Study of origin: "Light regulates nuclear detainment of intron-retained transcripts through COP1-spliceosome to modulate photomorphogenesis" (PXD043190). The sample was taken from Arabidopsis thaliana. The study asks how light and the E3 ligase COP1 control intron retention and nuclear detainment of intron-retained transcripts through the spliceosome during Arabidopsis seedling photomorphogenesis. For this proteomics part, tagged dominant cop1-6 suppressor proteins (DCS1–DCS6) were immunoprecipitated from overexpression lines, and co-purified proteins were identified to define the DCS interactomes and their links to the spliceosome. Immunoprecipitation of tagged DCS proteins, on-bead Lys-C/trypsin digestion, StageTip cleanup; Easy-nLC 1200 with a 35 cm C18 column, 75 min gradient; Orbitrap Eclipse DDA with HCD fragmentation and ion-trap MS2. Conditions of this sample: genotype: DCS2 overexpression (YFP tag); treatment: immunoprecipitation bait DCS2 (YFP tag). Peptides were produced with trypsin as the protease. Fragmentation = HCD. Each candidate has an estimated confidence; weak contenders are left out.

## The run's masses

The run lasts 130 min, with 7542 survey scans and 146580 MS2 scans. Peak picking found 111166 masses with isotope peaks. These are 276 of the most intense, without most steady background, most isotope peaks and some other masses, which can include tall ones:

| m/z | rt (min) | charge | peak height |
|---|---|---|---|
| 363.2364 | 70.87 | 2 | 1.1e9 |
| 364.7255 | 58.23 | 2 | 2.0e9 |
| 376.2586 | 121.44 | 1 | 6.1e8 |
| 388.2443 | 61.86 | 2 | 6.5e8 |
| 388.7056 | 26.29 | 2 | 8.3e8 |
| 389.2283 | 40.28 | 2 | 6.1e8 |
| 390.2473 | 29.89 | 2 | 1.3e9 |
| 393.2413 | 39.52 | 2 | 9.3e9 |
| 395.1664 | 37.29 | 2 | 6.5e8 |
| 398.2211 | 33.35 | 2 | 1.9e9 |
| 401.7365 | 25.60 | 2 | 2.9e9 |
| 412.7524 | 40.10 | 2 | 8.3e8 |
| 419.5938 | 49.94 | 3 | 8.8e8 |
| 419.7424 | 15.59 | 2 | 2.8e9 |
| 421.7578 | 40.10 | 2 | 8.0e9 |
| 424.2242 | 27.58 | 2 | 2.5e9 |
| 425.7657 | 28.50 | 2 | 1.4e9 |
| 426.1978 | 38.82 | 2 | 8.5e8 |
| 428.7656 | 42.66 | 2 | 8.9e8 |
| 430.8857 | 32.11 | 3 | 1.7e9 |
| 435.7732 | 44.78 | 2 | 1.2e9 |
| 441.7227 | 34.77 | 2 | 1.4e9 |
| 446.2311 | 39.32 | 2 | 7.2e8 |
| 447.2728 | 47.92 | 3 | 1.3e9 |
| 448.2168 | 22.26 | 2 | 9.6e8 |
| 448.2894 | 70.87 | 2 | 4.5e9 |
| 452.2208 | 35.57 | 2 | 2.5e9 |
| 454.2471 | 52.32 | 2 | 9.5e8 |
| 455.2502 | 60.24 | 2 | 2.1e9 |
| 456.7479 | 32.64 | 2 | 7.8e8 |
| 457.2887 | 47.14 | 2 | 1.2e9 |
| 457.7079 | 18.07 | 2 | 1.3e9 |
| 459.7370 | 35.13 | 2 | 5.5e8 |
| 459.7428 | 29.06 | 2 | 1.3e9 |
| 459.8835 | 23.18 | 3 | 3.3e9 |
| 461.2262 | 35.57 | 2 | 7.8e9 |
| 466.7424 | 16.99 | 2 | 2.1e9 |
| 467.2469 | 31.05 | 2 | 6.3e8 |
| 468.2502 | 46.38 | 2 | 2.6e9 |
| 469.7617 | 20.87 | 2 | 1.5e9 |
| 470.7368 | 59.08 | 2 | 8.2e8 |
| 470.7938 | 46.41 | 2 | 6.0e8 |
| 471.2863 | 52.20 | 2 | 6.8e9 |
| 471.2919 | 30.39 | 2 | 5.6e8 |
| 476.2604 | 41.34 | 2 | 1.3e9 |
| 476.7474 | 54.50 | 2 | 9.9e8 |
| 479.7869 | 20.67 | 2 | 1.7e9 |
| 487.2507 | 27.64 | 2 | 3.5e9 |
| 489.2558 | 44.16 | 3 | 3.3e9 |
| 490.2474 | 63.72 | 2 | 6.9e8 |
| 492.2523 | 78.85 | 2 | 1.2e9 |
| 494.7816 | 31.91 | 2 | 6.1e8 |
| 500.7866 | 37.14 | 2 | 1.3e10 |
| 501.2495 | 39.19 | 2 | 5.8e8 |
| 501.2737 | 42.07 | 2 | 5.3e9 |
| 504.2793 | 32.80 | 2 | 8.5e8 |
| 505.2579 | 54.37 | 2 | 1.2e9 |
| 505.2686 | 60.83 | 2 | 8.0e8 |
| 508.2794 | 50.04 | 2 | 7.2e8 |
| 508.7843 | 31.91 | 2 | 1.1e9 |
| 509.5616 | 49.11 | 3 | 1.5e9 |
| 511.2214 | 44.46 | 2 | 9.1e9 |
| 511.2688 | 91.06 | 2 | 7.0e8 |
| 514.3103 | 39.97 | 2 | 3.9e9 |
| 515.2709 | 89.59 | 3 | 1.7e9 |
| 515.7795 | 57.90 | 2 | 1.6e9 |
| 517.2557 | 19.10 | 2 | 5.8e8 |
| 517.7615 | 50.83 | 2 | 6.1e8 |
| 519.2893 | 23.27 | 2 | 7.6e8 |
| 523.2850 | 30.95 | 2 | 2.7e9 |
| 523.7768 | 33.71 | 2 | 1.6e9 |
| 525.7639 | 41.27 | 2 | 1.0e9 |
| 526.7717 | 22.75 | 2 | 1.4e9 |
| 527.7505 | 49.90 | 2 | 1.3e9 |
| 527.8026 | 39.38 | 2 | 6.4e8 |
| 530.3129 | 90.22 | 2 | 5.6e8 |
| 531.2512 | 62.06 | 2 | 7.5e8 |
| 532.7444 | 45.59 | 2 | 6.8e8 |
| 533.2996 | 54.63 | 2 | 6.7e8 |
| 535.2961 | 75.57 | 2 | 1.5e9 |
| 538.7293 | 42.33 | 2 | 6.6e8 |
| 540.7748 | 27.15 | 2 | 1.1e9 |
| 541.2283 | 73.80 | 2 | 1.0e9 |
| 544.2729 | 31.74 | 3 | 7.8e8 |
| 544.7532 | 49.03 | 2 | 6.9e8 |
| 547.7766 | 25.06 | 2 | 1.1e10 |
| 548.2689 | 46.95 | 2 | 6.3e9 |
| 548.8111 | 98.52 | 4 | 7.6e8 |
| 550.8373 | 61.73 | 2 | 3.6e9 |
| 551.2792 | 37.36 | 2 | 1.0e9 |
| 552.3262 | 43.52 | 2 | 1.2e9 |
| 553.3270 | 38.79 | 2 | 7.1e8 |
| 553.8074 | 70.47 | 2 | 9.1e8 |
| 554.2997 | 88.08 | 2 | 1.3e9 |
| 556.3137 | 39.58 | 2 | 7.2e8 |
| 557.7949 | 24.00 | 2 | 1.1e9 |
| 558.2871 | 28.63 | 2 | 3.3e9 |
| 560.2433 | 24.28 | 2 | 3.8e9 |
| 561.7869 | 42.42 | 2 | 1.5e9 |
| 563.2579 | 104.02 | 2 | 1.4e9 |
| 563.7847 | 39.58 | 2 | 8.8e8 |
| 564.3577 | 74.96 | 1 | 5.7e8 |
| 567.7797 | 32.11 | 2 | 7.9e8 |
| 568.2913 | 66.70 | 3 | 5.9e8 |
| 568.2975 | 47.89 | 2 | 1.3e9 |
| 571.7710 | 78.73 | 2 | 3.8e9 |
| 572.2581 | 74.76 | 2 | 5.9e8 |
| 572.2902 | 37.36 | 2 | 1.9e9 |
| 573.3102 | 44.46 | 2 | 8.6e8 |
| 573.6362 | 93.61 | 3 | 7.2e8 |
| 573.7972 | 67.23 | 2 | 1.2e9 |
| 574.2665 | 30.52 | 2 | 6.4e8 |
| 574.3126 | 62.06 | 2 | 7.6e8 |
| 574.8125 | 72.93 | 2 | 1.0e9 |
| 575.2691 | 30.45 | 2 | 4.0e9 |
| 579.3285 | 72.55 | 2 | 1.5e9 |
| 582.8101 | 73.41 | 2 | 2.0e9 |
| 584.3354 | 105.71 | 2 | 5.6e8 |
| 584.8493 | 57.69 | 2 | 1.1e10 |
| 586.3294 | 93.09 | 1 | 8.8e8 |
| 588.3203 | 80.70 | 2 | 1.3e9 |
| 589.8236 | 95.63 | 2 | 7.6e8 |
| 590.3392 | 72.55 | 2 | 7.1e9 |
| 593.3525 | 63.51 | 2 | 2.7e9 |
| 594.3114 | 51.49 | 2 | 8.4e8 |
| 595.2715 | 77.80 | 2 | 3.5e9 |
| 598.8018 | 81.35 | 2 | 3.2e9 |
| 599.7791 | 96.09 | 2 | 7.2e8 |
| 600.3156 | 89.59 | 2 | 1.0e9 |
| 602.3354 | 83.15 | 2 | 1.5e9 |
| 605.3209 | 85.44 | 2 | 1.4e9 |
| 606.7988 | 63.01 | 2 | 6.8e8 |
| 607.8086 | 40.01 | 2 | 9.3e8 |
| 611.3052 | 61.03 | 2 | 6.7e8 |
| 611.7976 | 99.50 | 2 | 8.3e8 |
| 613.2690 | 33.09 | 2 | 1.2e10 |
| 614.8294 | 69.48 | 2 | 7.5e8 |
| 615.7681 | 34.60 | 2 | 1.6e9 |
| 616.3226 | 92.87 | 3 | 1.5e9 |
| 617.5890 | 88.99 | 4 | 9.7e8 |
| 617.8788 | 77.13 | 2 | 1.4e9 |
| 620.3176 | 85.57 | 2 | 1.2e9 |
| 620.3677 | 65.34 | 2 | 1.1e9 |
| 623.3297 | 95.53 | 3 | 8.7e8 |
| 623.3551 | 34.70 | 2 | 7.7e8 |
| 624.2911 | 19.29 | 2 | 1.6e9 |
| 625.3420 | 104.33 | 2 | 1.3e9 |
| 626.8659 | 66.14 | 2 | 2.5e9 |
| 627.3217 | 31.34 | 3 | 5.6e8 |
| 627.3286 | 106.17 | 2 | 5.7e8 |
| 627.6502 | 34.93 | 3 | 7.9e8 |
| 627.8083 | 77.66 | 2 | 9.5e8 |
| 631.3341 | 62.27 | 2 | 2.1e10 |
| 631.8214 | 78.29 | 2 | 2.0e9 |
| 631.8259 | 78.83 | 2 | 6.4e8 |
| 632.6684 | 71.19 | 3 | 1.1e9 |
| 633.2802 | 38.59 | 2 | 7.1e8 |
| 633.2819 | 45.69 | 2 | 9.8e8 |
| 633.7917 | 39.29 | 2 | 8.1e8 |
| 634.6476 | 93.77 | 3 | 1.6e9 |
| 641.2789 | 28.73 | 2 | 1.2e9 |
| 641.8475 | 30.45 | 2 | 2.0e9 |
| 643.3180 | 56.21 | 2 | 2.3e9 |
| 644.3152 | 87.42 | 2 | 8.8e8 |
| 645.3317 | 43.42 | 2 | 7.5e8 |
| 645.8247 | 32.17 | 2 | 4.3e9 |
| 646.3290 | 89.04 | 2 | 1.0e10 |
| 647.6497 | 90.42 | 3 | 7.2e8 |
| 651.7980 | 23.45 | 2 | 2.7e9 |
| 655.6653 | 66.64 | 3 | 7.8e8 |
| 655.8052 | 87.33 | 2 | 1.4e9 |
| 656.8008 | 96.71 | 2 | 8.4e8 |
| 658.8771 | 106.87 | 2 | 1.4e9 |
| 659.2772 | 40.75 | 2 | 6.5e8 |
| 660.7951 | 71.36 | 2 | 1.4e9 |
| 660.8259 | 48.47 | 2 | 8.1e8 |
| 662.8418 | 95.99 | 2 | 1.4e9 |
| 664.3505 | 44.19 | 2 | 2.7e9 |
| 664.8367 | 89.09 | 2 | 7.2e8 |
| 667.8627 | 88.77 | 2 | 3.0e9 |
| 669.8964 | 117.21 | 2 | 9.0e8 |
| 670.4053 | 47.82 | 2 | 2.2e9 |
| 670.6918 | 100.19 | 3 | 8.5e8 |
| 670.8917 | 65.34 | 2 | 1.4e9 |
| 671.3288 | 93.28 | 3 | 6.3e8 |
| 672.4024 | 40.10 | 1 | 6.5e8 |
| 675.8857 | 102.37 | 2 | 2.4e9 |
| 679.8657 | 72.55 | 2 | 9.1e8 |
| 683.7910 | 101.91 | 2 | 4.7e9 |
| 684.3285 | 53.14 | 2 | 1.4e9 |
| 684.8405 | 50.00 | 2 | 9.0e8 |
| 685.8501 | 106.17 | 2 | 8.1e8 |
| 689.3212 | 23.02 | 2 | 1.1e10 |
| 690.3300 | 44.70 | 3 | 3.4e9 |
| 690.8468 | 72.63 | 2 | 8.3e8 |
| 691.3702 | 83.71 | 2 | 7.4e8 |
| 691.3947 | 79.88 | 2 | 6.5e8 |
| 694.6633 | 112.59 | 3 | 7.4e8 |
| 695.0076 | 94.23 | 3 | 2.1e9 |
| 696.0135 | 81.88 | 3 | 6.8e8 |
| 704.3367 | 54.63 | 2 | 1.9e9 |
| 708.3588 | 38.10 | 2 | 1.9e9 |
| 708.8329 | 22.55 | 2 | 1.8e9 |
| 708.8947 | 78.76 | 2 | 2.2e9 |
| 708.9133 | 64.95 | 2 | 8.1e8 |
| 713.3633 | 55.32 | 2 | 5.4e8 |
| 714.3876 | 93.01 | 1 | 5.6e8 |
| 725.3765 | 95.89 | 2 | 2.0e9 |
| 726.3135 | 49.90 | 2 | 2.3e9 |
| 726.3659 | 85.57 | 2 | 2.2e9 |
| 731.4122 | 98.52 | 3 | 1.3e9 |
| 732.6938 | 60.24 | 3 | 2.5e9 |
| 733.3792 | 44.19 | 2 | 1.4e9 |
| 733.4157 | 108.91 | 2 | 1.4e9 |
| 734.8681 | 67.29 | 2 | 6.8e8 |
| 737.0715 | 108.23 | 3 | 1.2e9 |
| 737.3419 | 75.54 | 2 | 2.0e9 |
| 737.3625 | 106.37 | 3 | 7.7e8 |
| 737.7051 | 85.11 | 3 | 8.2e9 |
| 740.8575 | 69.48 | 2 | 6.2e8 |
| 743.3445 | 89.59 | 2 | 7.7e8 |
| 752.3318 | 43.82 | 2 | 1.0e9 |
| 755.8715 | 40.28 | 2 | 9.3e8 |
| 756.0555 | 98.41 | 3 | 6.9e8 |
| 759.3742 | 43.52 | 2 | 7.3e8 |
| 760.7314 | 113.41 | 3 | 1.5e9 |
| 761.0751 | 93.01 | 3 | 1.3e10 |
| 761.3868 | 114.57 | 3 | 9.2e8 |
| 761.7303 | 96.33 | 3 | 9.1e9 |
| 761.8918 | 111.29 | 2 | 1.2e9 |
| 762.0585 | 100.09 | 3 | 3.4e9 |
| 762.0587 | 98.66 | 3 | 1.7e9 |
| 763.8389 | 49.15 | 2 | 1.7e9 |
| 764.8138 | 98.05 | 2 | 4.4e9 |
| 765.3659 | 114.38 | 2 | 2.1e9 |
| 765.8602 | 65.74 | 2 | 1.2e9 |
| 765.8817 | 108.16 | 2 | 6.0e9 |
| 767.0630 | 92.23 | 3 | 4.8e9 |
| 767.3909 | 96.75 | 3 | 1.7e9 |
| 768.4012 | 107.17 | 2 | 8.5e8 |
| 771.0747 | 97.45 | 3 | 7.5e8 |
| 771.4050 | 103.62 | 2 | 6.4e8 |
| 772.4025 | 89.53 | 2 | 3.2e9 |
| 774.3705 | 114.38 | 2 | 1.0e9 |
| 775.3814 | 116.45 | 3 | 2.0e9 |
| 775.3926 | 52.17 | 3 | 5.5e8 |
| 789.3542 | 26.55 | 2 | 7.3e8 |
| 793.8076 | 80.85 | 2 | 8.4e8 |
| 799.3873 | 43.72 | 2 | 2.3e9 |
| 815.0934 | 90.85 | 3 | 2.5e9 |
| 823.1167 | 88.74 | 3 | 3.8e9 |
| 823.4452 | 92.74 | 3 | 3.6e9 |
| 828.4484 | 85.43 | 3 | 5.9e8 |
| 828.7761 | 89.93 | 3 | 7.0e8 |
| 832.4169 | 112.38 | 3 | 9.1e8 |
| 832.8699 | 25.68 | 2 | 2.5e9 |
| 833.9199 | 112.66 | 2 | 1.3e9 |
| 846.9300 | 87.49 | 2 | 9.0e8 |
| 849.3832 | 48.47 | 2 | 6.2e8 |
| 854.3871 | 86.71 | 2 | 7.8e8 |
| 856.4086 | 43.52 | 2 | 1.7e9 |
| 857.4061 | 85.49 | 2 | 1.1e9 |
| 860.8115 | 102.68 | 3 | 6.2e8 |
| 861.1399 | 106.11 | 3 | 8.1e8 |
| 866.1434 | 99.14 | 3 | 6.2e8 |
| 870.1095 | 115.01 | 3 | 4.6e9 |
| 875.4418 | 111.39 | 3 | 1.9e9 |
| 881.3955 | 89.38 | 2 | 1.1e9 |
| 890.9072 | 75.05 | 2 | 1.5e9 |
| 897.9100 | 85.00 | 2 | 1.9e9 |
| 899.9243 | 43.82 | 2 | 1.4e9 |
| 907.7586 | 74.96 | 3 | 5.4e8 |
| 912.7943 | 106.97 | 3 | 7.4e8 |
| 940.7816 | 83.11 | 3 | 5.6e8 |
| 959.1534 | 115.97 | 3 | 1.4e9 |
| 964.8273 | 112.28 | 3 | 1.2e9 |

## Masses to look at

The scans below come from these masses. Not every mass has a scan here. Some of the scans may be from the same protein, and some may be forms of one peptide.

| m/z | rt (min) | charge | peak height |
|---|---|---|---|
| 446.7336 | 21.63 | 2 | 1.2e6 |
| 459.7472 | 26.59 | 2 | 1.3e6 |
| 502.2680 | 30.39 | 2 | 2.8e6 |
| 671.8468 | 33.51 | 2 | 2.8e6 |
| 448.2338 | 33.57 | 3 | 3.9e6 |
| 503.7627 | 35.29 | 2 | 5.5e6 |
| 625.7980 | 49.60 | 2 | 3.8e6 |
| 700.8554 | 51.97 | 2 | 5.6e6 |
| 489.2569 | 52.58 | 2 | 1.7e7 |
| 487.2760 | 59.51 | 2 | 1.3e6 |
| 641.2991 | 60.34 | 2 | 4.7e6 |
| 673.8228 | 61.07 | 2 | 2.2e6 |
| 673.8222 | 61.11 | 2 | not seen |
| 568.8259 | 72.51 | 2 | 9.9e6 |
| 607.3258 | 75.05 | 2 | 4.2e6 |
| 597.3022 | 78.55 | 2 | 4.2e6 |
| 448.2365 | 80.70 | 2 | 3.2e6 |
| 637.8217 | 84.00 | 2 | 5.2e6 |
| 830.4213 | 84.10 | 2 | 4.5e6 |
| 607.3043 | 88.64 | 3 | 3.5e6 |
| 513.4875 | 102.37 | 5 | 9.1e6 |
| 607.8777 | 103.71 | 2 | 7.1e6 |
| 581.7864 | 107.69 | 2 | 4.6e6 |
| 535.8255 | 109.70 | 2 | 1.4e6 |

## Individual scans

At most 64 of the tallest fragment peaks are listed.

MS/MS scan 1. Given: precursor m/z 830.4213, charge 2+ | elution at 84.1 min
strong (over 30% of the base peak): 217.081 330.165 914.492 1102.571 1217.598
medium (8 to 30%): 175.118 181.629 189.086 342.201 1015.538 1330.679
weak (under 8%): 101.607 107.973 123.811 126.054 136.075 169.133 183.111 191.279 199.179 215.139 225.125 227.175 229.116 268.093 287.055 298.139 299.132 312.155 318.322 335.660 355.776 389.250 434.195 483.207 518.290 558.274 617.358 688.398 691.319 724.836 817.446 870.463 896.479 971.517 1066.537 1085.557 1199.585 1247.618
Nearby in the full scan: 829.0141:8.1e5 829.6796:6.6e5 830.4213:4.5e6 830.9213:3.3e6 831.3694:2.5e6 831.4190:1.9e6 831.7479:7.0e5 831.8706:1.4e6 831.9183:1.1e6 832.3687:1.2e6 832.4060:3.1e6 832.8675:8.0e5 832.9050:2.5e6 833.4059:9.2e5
First choice: SELLDSTPEAVETLR (confidence 99%)
Marked peaks:
y1 +R	175.118
y3 +TL	389.250
y4 +E	518.290
y5 +V	617.358
y6 +A	688.398
y7 +E	817.446
y8 +P	914.492
y9 +T	1015.538
y10 +S	1102.571
y11 +D	1217.598
y12 +L	1330.679
b2 +SE	217.081
b3 +L	330.165
b5 +LD	558.274
y8-18	896.479
y11-18	1199.585
b3-18	312.155
a2	189.086
internal-LL-28	199.179
internal-TL	215.139
internal-LL	227.175
internal-LD	229.116
internal-PEA	298.139
internal-LLD	342.201

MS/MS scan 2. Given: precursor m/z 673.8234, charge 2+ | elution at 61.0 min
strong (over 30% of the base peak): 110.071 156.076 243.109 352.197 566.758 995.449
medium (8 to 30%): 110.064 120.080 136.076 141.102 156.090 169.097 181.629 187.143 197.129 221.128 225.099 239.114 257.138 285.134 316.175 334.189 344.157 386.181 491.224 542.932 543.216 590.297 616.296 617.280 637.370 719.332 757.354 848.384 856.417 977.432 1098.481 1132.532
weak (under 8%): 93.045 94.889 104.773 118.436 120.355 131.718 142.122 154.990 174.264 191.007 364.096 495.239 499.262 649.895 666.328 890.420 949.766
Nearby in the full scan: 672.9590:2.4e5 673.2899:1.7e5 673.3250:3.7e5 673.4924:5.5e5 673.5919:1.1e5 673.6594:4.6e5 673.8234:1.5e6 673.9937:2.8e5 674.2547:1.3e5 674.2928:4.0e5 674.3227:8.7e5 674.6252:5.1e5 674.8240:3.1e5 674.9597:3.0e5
First choice: LTHFEEVFTSH (confidence 99%)
Marked peaks:
y1 +H	156.076
y2 +S	243.109
y3 +T	344.157
y4 +F	491.224
y5 +V	590.297
y6 +E	719.332
y7 +E	848.384
y8 +F	995.449
y9^2 +H	566.758
y10^2 +T	617.280
b3 +LTH	352.197
b4 +F	499.262
b6 +EE	757.354
b7 +V	856.417
y2-18	225.099
y8-18	977.432
b2-18	197.129
b3-18	334.189
a2	187.143
internal-TH	239.114
internal-HF-28	257.138
internal-HF	285.134
internal-THF	386.181
internal-HFEE	543.216
immonium H	110.071
immonium F	120.080

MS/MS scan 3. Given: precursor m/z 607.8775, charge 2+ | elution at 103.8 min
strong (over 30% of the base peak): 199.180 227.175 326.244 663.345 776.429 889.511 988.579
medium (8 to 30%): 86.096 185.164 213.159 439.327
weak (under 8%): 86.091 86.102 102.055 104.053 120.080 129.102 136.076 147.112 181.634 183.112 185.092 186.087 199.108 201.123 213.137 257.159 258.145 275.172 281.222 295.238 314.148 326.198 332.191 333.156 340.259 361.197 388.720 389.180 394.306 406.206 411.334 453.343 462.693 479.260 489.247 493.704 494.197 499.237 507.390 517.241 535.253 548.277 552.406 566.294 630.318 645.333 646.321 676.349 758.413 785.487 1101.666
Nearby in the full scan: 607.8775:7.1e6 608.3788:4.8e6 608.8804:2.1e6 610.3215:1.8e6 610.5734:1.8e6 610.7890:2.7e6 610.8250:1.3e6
First choice: LLVLLPSFGQK (confidence 99%)
Marked peaks:
y1 +K	147.112
y2 +Q	275.172
y3 +G	332.191
y4 +F	479.260
y5 +S	566.294
y6 +P	663.345
y7 +L	776.429
y7^2	388.720
y8 +L	889.511
y9 +V	988.579
y10 +L	1101.666
b2 +LL	227.175
b3 +V	326.244
b4 +L	439.327
b5 +L	552.406
y1-18	129.102
y2-18	257.159
y2-17	258.145
y5-18	548.277
y6-18	645.333
y6-17	646.321
y7-18	758.413
a2	199.180
a4	411.334
internal-PS	185.092
internal-LV-28	185.164
internal-GQ	186.087
internal-LV	213.159
internal-FGQ	333.156
internal-PSFG	389.180
internal-PSFGQ	517.241
immonium L/I	86.096
immonium F	120.080

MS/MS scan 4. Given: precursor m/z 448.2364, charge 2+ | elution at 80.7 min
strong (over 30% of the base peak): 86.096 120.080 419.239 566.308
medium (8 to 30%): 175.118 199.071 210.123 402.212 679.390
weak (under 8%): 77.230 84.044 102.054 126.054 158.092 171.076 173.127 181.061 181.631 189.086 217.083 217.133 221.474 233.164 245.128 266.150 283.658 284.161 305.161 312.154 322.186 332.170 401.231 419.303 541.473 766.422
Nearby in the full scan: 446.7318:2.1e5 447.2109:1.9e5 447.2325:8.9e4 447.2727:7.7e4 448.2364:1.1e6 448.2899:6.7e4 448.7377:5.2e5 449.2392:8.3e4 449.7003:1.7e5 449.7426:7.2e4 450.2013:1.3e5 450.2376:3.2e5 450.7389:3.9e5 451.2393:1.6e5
First choice: ESLFPFR (confidence 99%)
Marked peaks:
y1 +R	175.118
y2 +F	322.186
y3 +P	419.239
y4 +F	566.308
y4^2	283.658
y5 +L	679.390
y6 +S	766.422
b2 +ES	217.083
y1-17	158.092
y2-17	305.161
y3-18	401.231
y3-17	402.212
b2-18	199.071
b3-18	312.154
a1	102.054
a2	189.086
internal-FP-28	217.133
internal-FP	245.128
immonium E-18	84.044
immonium L/I	86.096
immonium F	120.080

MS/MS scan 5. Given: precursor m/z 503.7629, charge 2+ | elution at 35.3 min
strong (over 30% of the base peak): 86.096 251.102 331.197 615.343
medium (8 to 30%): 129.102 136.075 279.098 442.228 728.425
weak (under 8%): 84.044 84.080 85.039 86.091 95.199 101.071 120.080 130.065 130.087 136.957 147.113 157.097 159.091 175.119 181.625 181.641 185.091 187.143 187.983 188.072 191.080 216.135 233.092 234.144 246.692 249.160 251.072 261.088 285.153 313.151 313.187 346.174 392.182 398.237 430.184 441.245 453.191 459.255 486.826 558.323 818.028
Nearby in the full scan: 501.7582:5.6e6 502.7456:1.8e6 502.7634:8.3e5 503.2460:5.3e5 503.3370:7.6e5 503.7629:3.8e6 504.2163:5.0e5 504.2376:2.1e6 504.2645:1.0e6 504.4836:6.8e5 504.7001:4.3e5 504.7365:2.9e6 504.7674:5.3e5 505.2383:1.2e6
First choice: DYIGVQPSK (confidence 99%)
Marked peaks:
y1 +K	147.113
y2 +S	234.144
y3 +P	331.197
y4 +Q	459.255
y5 +V	558.323
y6 +G	615.343
y7 +I	728.425
b2 +DY	279.098
b3 +I	392.182
y1-18	129.102
y1-17	130.087
y2-18	216.135
y3-18	313.187
y4-18	441.245
y4-17	442.228
b2-18	261.088
a2	251.102
internal-GV	157.097
internal-PS	185.091
internal-GVQ	285.153
internal-QPS	313.151
internal-IGVQ	398.237
immonium Q-17	84.044
immonium K-17	84.080
immonium L/I	86.096
immonium Q	101.071
immonium Y	136.075

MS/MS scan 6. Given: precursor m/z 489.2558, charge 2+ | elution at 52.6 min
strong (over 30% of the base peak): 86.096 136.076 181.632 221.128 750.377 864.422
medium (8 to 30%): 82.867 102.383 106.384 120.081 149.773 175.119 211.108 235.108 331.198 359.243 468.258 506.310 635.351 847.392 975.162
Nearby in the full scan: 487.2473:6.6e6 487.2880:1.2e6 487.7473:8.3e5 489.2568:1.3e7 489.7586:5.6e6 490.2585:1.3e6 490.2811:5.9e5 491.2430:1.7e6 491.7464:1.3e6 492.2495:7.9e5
First choice: INDEFALR (confidence 99%)
Marked peaks:
y1 +R	175.119
y3 +AL	359.243
y4 +F	506.310
y5 +E	635.351
y6 +D	750.377
y7 +N	864.422
y7-17	847.392
b2-17	211.108
immonium L/I	86.096
immonium F	120.081

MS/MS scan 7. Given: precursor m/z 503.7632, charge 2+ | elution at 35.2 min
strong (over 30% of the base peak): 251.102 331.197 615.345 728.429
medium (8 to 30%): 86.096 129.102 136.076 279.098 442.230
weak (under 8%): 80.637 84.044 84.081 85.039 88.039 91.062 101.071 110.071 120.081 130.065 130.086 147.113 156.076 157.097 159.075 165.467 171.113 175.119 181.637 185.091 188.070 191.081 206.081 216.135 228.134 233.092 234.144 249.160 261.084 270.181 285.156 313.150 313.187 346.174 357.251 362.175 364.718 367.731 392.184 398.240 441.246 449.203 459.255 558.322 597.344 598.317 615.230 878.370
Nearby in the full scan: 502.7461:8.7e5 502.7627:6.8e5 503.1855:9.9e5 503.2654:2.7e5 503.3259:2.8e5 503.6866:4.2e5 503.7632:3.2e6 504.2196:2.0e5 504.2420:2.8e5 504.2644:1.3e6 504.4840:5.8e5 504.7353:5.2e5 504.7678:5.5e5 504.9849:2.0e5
The same precursor as scan 5 and at about the same time. Shared peaks include that scan's b3, y1, y2, y3, y4, y5, y6 and y7.
First choice: DYIGVQPSK (confidence 99%)
Marked peaks:
y1 +K	147.113
y2 +S	234.144
y3 +P	331.197
y4 +Q	459.255
y5 +V	558.322
y6 +G	615.345
y7 +I	728.429
y7^2	364.718
b2 +DY	279.098
b3 +I	392.184
b4 +G	449.203
y1-18	129.102
y1-17	130.086
y2-18	216.135
y3-18	313.187
y4-18	441.246
y4-17	442.230
y6-17	598.317
b2-18	261.084
a1	88.039
a2	251.102
internal-GV	157.097
internal-IG	171.113
internal-PS	185.091
internal-VQ	228.134
internal-IGV	270.181
internal-GVQ	285.156
internal-QPS	313.150
internal-IGVQ	398.240
immonium Q-17	84.044
immonium K-17	84.081
immonium L/I	86.096
immonium Q	101.071
immonium Y	136.076

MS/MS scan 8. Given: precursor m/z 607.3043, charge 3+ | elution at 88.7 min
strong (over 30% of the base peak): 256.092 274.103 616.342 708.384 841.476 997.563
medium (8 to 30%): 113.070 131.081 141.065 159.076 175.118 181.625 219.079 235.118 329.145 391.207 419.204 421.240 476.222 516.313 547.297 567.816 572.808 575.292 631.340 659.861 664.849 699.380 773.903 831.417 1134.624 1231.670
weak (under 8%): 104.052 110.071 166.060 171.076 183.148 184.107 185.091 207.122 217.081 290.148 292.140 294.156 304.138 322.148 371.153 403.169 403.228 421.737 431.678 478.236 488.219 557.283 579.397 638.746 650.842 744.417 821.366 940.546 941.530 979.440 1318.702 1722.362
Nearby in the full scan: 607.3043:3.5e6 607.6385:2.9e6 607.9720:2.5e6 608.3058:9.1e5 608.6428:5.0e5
First choice: GTDMPSPHGVPIDLLDR (confidence 99%)
Marked peaks:
y1 +R	175.118
y2 +D	290.148
y3 +L	403.228
y4 +L	516.313
y5 +D	631.340
y6 +I	744.417
y7 +P	841.476
y7^2	421.240
y8 +V	940.546
y9 +G	997.563
y10 +H	1134.624
y10^2	567.816
y11 +P	1231.670
y11^2	616.342
y12 +S	1318.702
y12^2	659.861
y13^2 +P	708.384
y14^2 +M	773.903
y15^2 +D	831.417
b2 +GT	159.076
b3 +D	274.103
y13-18^2	699.380
b2-18	141.065
b3-18	256.092
b8-18^2	403.169
b9-18^2	431.678
a2	131.081
internal-PS	185.091
internal-PH-28	207.122
internal-TD	217.081
internal-PH	235.118
internal-PHG	292.140
internal-HGV	294.156
internal-SPH-18	304.138
internal-SPH	322.148
internal-PHGV	391.207
internal-PSPH	419.204
internal-PSPHG	476.222
internal-PSPHGV	575.292
immonium M	104.052
immonium H	110.071

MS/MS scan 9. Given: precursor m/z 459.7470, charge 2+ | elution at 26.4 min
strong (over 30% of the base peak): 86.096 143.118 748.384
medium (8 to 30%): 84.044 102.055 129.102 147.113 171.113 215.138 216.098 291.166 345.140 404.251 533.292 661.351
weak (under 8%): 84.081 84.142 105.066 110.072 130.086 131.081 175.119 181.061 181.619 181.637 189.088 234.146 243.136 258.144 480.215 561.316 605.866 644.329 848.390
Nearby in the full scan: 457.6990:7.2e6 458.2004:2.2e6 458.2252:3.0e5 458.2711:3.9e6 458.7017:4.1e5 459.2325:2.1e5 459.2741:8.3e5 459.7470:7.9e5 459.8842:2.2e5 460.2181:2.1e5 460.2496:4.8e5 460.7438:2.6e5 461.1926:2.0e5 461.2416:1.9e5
First choice: GISQELGSK (confidence 99%)
Marked peaks:
y1 +K	147.113
y2 +S	234.146
y3 +G	291.166
y4 +L	404.251
y5 +E	533.292
y6 +Q	661.351
y7 +S	748.384
b2 +GI	171.113
b3 +S	258.144
y1-18	129.102
y1-17	130.086
y6-17	644.329
a2	143.118
internal-EL-28	215.138
internal-SQ	216.098
internal-EL	243.136
internal-SQE	345.140
immonium E-18	84.044
immonium K-17	84.081
immonium L/I	86.096
immonium E	102.055

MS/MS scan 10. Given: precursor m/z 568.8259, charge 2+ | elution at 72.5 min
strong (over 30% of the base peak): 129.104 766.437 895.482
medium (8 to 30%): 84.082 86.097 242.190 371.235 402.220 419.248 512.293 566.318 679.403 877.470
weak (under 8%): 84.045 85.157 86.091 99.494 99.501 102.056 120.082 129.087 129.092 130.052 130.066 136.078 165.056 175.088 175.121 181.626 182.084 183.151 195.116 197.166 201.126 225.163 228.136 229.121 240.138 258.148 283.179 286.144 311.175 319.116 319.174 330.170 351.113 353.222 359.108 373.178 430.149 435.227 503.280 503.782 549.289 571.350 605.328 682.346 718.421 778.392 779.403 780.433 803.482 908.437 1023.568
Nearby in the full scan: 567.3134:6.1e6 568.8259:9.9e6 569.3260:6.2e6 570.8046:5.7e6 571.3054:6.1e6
Against scan 4, this peptide measures about 241.18 Da heavier. The peaks in common include that scan's y1, y3, y4, y5 and y6.
First choice: LKESLFPFR (confidence 99%)
Marked peaks:
y1 +R	175.121
y3 +PF	419.248
y4 +F	566.318
y5 +L	679.403
y6 +S	766.437
y7 +E	895.482
y8 +K	1023.568
y8^2	512.293
b2 +LK	242.190
b3 +E	371.235
b5 +SL	571.350
b6 +F	718.421
y3-17	402.220
y4-17	549.289
y7-18	877.470
y8-17^2	503.782
b2-17	225.163
b3-18	353.222
internal-SL	201.126
internal-KE-18	240.138
internal-KE	258.148
internal-ESL	330.170
immonium E-18	84.045
immonium K-17	84.082
immonium L/I	86.097
immonium E	102.056
immonium F	120.082

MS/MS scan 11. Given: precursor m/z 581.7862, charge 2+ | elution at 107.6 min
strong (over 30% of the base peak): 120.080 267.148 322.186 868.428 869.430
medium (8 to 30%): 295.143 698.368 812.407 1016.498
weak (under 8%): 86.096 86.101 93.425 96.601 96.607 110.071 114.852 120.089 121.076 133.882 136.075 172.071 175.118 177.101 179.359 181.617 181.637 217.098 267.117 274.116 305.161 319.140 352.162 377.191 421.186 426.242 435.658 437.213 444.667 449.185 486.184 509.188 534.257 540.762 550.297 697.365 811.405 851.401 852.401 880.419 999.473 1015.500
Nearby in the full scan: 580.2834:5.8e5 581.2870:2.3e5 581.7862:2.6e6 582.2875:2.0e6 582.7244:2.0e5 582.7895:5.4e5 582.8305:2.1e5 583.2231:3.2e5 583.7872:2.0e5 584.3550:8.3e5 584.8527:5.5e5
First choice: FFGNFLDFR (confidence 99%)
Marked peaks:
y1 +R	175.118
y2 +F	322.186
y3 +D	437.213
y4 +L	550.297
y5 +F	697.365
y6 +N	811.405
y7 +G	868.428
y8 +F	1015.500
b2 +FF	295.143
b3 +G	352.162
y2-17	305.161
y7-17	851.401
b4-17	449.185
a2	267.148
internal-GN	172.071
internal-FGN	319.140
immonium L/I	86.096
immonium F	120.080

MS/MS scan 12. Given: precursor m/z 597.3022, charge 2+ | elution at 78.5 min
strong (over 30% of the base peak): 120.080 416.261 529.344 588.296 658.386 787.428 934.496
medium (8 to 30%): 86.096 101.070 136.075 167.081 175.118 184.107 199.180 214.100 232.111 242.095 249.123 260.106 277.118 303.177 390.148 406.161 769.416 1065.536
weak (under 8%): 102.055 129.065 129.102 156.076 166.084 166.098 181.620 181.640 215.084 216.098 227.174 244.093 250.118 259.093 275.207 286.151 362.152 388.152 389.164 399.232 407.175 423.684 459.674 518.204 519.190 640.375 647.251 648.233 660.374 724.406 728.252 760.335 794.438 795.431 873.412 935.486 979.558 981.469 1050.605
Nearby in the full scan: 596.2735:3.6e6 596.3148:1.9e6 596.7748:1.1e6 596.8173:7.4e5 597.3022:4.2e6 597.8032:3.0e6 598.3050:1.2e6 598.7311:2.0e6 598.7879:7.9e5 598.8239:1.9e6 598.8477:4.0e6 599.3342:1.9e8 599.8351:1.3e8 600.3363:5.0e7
First choice: QMFEEILQR (confidence 99%)
Marked peaks:
y1 +R	175.118
y2 +Q	303.177
y3 +L	416.261
y4 +I	529.344
y5 +E	658.386
y6 +E	787.428
y7 +F	934.496
y8 +M	1065.536
b2 +QM	260.106
b3 +F	407.175
y2-17	286.151
y3-17	399.232
y5-18	640.375
y6-18	769.416
b2-18	242.095
b3-18	389.164
b3-17	390.148
b4-18	518.204
b4-17	519.190
b5-18	647.251
b5-17	648.233
b6-18	760.335
b7-18	873.412
a1	101.070
a2	232.111
precursor-18^2	588.296
internal-IL-28	199.180
internal-IL	227.174
internal-FE-28	249.123
internal-EE	259.093
internal-FE	277.118
internal-FEE-18	388.152
internal-FEE	406.161
immonium L/I	86.096
immonium E	102.055
immonium F	120.080

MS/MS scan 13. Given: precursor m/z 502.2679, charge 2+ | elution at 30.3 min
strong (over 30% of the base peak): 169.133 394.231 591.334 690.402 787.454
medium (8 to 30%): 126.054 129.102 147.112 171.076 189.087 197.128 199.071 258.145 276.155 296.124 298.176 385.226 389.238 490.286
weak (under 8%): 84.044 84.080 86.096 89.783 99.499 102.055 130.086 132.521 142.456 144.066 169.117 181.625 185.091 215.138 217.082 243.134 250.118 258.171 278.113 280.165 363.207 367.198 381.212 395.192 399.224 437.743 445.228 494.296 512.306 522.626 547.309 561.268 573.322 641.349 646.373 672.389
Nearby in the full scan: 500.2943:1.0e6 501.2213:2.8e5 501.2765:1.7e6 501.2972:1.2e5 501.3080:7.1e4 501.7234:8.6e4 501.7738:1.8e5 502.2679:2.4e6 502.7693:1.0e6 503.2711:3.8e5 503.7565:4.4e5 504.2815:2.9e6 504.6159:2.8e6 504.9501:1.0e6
First choice: ESPVTTIEK (confidence 99%)
Marked peaks:
y1 +K	147.112
y2 +E	276.155
y3 +I	389.238
y4 +T	490.286
y5 +T	591.334
y6 +V	690.402
y7 +P	787.454
y7^2	394.231
y8^2 +S	437.743
b2 +ES	217.082
y1-18	129.102
y1-17	130.086
y2-18	258.145
y5-18	573.322
y6-18	672.389
y7-18^2	385.226
b2-18	199.071
b3-18	296.124
b4-18	395.192
a1	102.055
a2	189.087
internal-PV-28	169.133
internal-SP	185.091
internal-PV	197.128
internal-TI	215.138
internal-IE	243.134
internal-PVT-18	280.165
internal-PVT	298.176
internal-PVTT	399.224
internal-TTIE	445.228
internal-PVTTI	512.306
internal-PVTTIE	641.349
immonium E-18	84.044
immonium K-17	84.080
immonium L/I	86.096

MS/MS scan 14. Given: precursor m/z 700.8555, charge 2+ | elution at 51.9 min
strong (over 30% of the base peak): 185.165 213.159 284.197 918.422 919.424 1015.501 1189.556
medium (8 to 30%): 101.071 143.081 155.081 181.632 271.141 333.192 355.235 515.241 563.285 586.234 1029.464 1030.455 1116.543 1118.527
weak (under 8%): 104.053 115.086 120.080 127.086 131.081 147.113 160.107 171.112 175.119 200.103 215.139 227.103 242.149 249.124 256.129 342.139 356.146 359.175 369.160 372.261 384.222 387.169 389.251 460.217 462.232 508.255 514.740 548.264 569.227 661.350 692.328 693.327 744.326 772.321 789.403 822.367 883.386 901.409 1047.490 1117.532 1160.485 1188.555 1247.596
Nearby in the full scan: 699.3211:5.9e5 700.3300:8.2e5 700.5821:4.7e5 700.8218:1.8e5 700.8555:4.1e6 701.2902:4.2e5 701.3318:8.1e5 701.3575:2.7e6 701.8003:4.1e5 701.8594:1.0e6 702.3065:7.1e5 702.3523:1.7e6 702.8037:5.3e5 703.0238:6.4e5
First choice: LVAAQPEETEWK (confidence 99%)
Marked peaks:
y1 +K	147.113
y2 +W	333.192
y3 +E	462.232
y4 +T	563.285
y5 +E	692.328
y7 +PE	918.422
y9 +AQ	1117.532
y10 +A	1188.555
b2 +LV	213.159
b3 +A	284.197
b4 +A	355.235
y7-17	901.409
y8-17	1029.464
y8-18^2	514.740
a2	185.165
internal-VAA	242.149
internal-AAQ	271.141
internal-PEE	356.146
internal-PEETE	586.234
internal-PEETEW	772.321
immonium Q	101.071

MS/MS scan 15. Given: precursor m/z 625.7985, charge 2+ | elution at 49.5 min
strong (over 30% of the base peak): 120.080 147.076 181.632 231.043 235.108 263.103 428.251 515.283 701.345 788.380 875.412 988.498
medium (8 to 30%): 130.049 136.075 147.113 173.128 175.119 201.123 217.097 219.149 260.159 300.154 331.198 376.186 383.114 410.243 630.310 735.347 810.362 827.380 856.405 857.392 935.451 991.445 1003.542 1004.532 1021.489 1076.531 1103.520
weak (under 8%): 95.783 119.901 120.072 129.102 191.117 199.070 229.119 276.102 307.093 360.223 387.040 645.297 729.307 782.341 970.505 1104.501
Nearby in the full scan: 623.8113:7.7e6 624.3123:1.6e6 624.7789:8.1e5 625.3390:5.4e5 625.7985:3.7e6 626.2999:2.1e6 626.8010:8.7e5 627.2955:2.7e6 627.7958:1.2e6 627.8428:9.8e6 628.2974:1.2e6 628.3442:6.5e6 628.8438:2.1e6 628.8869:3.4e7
First choice: FDLSSADSPPSK (confidence 99%)
Marked peaks:
y1 +K	147.113
y3 +PS	331.198
y4 +P	428.251
y5 +S	515.283
y6 +D	630.310
y7 +A	701.345
y8 +S	788.380
y9 +S	875.412
y10 +L	988.498
y11 +D	1103.520
b2 +FD	263.103
b3 +L	376.186
y1-18	129.102
y4-18	410.243
a2	235.108
internal-LS-28	173.128
internal-LS	201.123
internal-DL	229.119
immonium F	120.080

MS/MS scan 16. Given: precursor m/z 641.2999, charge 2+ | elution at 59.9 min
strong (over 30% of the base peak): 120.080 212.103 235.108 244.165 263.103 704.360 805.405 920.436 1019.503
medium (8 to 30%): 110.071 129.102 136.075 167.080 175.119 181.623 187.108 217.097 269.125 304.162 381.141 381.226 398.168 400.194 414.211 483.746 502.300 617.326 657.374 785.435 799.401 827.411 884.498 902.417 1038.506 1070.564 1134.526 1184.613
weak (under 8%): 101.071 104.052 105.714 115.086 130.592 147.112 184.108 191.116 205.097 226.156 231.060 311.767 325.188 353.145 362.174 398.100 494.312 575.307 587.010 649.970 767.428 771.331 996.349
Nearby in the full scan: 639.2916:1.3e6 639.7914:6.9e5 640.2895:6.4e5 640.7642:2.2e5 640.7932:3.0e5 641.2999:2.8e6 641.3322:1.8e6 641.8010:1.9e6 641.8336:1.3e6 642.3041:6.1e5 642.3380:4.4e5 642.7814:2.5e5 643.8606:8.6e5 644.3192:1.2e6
First choice: FDVDTSDVVER (confidence 99%)
Marked peaks:
y1 +R	175.119
y2 +E	304.162
y4 +VV	502.300
y5 +D	617.326
y6 +S	704.360
y7 +T	805.405
y8 +D	920.436
y9 +V	1019.503
y10 +D	1134.526
b2 +FD	263.103
b3 +V	362.174
y8-18	902.417
a2	235.108
immonium F	120.080

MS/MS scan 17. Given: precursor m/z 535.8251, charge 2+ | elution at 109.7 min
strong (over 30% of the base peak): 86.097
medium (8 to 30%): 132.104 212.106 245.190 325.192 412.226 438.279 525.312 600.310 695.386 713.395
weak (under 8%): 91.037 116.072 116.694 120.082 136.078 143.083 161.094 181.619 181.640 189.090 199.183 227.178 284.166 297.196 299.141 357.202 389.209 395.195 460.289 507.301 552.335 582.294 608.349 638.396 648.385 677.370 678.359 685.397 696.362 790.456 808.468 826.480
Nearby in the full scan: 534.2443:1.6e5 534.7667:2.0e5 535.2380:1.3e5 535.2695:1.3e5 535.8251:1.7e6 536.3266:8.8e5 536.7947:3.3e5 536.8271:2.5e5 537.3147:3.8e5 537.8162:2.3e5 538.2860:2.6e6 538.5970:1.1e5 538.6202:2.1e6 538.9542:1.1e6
First choice: STLSPNIIIL (confidence 99%)
Marked peaks:
y1 +L	132.104
y2 +I	245.190
b2 +ST	189.090
b4 +LS	389.209
b6 +PN	600.310
b7 +I	713.395
b8 +I	826.480
y2-18	227.178
b3-18	284.166
b6-18	582.294
b7-18	695.386
b7-17	696.362
b8-18	808.468
a2	161.094
a7	685.397
internal-PN	212.106
internal-SPN	299.141
internal-PNI	325.192
internal-LSPN	412.226
internal-PNII	438.279
immonium L/I	86.097

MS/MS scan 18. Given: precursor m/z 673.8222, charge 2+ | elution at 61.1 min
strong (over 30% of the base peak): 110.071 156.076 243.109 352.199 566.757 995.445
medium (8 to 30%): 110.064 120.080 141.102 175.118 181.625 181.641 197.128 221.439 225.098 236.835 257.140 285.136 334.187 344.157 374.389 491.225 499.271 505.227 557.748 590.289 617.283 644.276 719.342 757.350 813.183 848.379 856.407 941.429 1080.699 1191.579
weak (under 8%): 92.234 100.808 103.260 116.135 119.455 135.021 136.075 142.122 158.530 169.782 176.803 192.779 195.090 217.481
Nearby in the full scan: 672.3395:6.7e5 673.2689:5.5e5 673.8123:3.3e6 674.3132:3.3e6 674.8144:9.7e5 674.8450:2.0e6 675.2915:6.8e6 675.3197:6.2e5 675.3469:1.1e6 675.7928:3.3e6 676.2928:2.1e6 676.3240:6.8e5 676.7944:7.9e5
The same precursor as scan 2 and at about the same time. Recurring here: that scan's y3, y4, y5, y6, y7, y8, y9^2 and y10^2.
First choice: LTHFEEVFTSH (confidence 99%)
Marked peaks:
y1 +H	156.076
y2 +S	243.109
y3 +T	344.157
y4 +F	491.225
y5 +V	590.289
y6 +E	719.342
y7 +E	848.379
y8 +F	995.445
y9^2 +H	566.757
y10^2 +T	617.283
b3 +LTH	352.199
b4 +F	499.271
b6 +EE	757.350
b10	1191.579
y2-18	225.098
y9-18^2	557.748
b2-18	197.128
b3-18	334.187
internal-HF-28	257.140
internal-HF	285.136
internal-FEEV	505.227
immonium H	110.071
immonium F	120.080

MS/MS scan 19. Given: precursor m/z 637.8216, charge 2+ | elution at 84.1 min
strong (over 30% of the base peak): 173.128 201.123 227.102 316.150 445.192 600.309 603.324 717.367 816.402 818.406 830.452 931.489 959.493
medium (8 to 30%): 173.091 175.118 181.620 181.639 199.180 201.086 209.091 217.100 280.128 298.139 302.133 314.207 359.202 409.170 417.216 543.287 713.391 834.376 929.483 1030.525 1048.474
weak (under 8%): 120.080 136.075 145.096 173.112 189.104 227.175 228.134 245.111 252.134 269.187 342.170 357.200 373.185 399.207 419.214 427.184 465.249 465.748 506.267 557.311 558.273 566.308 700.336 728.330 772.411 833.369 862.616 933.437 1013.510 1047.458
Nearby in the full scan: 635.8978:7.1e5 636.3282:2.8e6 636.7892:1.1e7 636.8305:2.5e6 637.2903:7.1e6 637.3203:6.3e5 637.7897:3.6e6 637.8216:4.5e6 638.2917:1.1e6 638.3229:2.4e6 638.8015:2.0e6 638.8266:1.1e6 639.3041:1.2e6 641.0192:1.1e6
First choice: (ac)-TTAELNPFPSR (confidence 99%)
Marked peaks:
y1 +R	175.118
y3 +PS	359.202
y4 +F	506.267
y5 +P	603.324
y6 +N	717.367
y7 +L	830.452
y8 +E	959.493
y9 +A	1030.525
b2 +(ac)-TT	245.111
b3 +A	316.150
b4 +E	445.192
b5 +L	558.273
y6-17	700.336
b2-18	227.102
b3-18	298.139
b4-18	427.184
internal-TA-28	145.096
internal-TA	173.091
internal-AE	201.086
internal-LN	228.134
internal-TAE	302.133
immonium F	120.080

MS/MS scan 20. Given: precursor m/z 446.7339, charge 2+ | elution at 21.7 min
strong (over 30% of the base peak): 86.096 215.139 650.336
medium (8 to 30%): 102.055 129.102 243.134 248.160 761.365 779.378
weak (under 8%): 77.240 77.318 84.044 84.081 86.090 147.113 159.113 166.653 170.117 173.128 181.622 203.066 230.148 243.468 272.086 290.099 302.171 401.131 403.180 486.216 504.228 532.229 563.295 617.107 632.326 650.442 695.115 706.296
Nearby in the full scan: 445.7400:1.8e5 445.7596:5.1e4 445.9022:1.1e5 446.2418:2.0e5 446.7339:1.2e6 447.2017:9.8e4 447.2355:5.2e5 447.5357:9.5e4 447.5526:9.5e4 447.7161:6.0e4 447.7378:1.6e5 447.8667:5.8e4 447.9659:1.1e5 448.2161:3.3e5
First choice: LESDSLTK (confidence 95%)
Marked peaks:
y1 +K	147.113
y2 +T	248.160
y6	650.336
y7 +E	779.378
b2 +LE	243.134
b5 +SDS	532.229
y1-18	129.102
y2-18	230.148
y6-18	632.326
y7-18	761.365
a2	215.139
a3	302.171
a5	504.228
internal-SD	203.066
internal-SDS-18	272.086
internal-SDS	290.099
internal-SDSL	403.180
immonium E-18	84.044
immonium K-17	84.081
immonium L/I	86.096
immonium E	102.055

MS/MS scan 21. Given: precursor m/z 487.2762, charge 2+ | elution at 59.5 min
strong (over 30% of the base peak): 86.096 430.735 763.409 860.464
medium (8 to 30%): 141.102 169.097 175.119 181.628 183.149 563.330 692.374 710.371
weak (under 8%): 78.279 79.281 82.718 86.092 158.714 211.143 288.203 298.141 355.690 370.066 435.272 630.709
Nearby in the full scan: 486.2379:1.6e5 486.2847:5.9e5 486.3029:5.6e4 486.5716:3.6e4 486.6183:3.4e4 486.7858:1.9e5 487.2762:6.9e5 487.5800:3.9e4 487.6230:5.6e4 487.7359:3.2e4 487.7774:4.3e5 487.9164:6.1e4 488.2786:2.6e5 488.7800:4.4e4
First choice: IPAEQFLR (confidence 99%)
Marked peaks:
y1 +R	175.119
y2 +L	288.203
y3 +F	435.272
y4 +Q	563.330
y5 +E	692.374
y6 +A	763.409
y7 +P	860.464
y7^2	430.735
b2 +IP	211.143
a2	183.149
internal-PA-28	141.102
internal-PA	169.097
internal-PAE	298.141
immonium L/I	86.096

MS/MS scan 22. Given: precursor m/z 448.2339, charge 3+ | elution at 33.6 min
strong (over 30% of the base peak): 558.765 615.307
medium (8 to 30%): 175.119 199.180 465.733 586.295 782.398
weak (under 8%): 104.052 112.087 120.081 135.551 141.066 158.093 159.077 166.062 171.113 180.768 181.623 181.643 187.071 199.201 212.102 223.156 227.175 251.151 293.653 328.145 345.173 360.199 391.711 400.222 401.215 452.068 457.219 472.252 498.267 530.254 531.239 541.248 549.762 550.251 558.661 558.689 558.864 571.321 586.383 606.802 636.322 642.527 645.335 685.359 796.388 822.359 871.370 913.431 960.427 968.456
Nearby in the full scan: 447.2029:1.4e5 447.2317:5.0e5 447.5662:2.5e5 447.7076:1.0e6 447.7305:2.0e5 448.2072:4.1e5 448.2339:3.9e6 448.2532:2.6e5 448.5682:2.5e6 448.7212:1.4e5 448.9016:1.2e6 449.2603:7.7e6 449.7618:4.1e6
First choice: LLGEMGRPENAR (confidence 99%)
Marked peaks:
y1 +R	175.119
y3 +NA	360.199
y5 +PE	586.295
y5^2	293.653
y8^2 +MGR	465.733
y9^2 +E	530.254
y10^2 +G	558.765
y11^2 +L	615.307
b2 +LL	227.175
y1-17	158.093
y7-17	782.398
y8-17	913.431
y8-17^2	457.219
y10-18^2	549.762
y10-17^2	550.251
a2	199.180
internal-GE-28	159.077
internal-LG	171.113
internal-GE	187.071
internal-MGR	345.173
immonium M	104.052
immonium R-17	112.087

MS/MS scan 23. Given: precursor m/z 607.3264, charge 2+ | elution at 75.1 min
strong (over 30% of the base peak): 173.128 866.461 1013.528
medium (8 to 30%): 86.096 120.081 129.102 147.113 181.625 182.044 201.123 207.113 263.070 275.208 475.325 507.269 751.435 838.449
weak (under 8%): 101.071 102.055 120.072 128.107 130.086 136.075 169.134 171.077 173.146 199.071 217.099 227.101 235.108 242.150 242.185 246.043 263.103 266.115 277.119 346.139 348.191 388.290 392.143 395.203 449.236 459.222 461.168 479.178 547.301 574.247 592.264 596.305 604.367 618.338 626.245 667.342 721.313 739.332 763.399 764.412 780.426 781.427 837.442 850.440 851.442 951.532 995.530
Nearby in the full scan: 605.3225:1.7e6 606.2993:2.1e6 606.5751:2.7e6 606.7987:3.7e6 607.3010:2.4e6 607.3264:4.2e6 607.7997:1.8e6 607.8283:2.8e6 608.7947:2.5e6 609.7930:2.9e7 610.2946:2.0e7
First choice: SIFDFESIKK (confidence 99%)
Marked peaks:
y1 +K	147.113
y2 +K	275.208
y3 +I	388.290
y4 +S	475.325
y5 +E	604.367
y6 +F	751.435
y7 +D	866.461
y8 +F	1013.528
y8^2	507.269
b2 +SI	201.123
b3 +F	348.191
b6 +DFE	739.332
y1-18	129.102
y1-17	130.086
y8-18	995.530
b6-18	721.313
a2	173.128
internal-FD-28	235.108
internal-IK	242.185
internal-FD	263.103
internal-FE	277.119
internal-DFE	392.143
internal-DFES	479.178
immonium L/I	86.096
immonium E	102.055
immonium F	120.081
Looks chimeric with: DM(ox)IGIAFTGSGK/2 at m/z 606.80, with b2 263.070, y5 449.236, y6 596.305, y7 667.342, y8 780.426, y9 837.442

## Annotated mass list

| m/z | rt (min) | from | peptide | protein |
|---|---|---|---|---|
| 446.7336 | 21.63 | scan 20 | LESDSLTK | FGGY carbohydrate kinase domain-containing protein (A0A5S9XZF4) |
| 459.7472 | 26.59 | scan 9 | GISQELGSK | RIN1 |
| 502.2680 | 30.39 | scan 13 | ESPVTTIEK | SG1 |
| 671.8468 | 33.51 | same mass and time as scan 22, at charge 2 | LLGEMGRPENAR | SG1 |
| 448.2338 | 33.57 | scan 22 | LLGEMGRPENAR | SG1 |
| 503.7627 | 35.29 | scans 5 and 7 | DYIGVQPSK | RPS5A |
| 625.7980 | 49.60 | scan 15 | FDLSSADSPPSK | PTP1 |
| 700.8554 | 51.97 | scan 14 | LVAAQPEETEWK | SG1 |
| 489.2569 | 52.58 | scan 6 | INDEFALR | STR10 |
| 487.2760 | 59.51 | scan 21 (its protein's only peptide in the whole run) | IPAEQFLR | DTX44 (rests on one peptide) |
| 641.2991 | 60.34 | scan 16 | FDVDTSDVVER | Protein YIP (F4K4B8) |
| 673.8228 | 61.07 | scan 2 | LTHFEEVFTSH | STT3A |
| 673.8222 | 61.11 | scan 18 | LTHFEEVFTSH | STT3A |
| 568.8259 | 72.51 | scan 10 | LKESLFPFR | Protein YIP (F4K4B8) |
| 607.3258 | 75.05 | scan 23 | SIFDFESIKK | At1g70730 |
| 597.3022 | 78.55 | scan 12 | QMFEEILQR | SG1 |
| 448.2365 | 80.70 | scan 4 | ESLFPFR | Protein YIP (F4K4B8) |
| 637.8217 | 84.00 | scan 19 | (ac)-TTAELNPFPSR | FGGY carbohydrate kinase domain-containing protein (A0A5S9XZF4) |
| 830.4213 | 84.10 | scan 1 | SELLDSTPEAVETLR | SG1 |
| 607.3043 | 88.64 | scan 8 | GTDMPSPHGVPIDLLDR | RIN1 |
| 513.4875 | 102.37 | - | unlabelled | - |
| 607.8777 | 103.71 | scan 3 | LLVLLPSFGQK | STR10 |
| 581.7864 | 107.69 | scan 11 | FFGNFLDFR | Hydrophobic seed protein domain-containing protein (A0A5S9XUT2) |
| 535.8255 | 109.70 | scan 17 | STLSPNIIIL | Hydrophobic seed protein domain-containing protein (A0A5S9XUT2) |

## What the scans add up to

- Scans 1, 12, 13, 14 and 22: 5 peptides of protein SLOW GREEN 1, chloroplastic (SG1, Q9LS48). These scans cover residues 83-91, 108-122, 144-155 and 161-181 of its 316 residues.
- Scans 3 and 6: 2 peptides of Rhodanese-like domain-containing protein 10 (STR10, Q9SR92). These scans cover residues 119-126 and 202-212 of its 214 residues.
- Scans 4, 10 and 16: 3 peptides of Protein YIP (At5g27490, F4K4B8). These scans cover residues 93-112 of its 282 residues.
- Scans 8 and 9: 2 peptides of RuvB-like protein 1 (RIN1, Q9FMR9). These scans cover residues 85-93 and 343-359 of its 458 residues.
- Scans 11 and 17: 2 peptides of Hydrophobic seed protein domain-containing protein (C24_LOCUS18868, A0A5S9XUT2). These scans cover residues 601-609 and 639-648 of its 663 residues.
- Scans 19 and 20: 2 peptides of FGGY carbohydrate kinase domain-containing protein (C24_LOCUS19723, A0A5S9XZF4). These scans cover residues 2-12 and 292-299 of its 579 residues.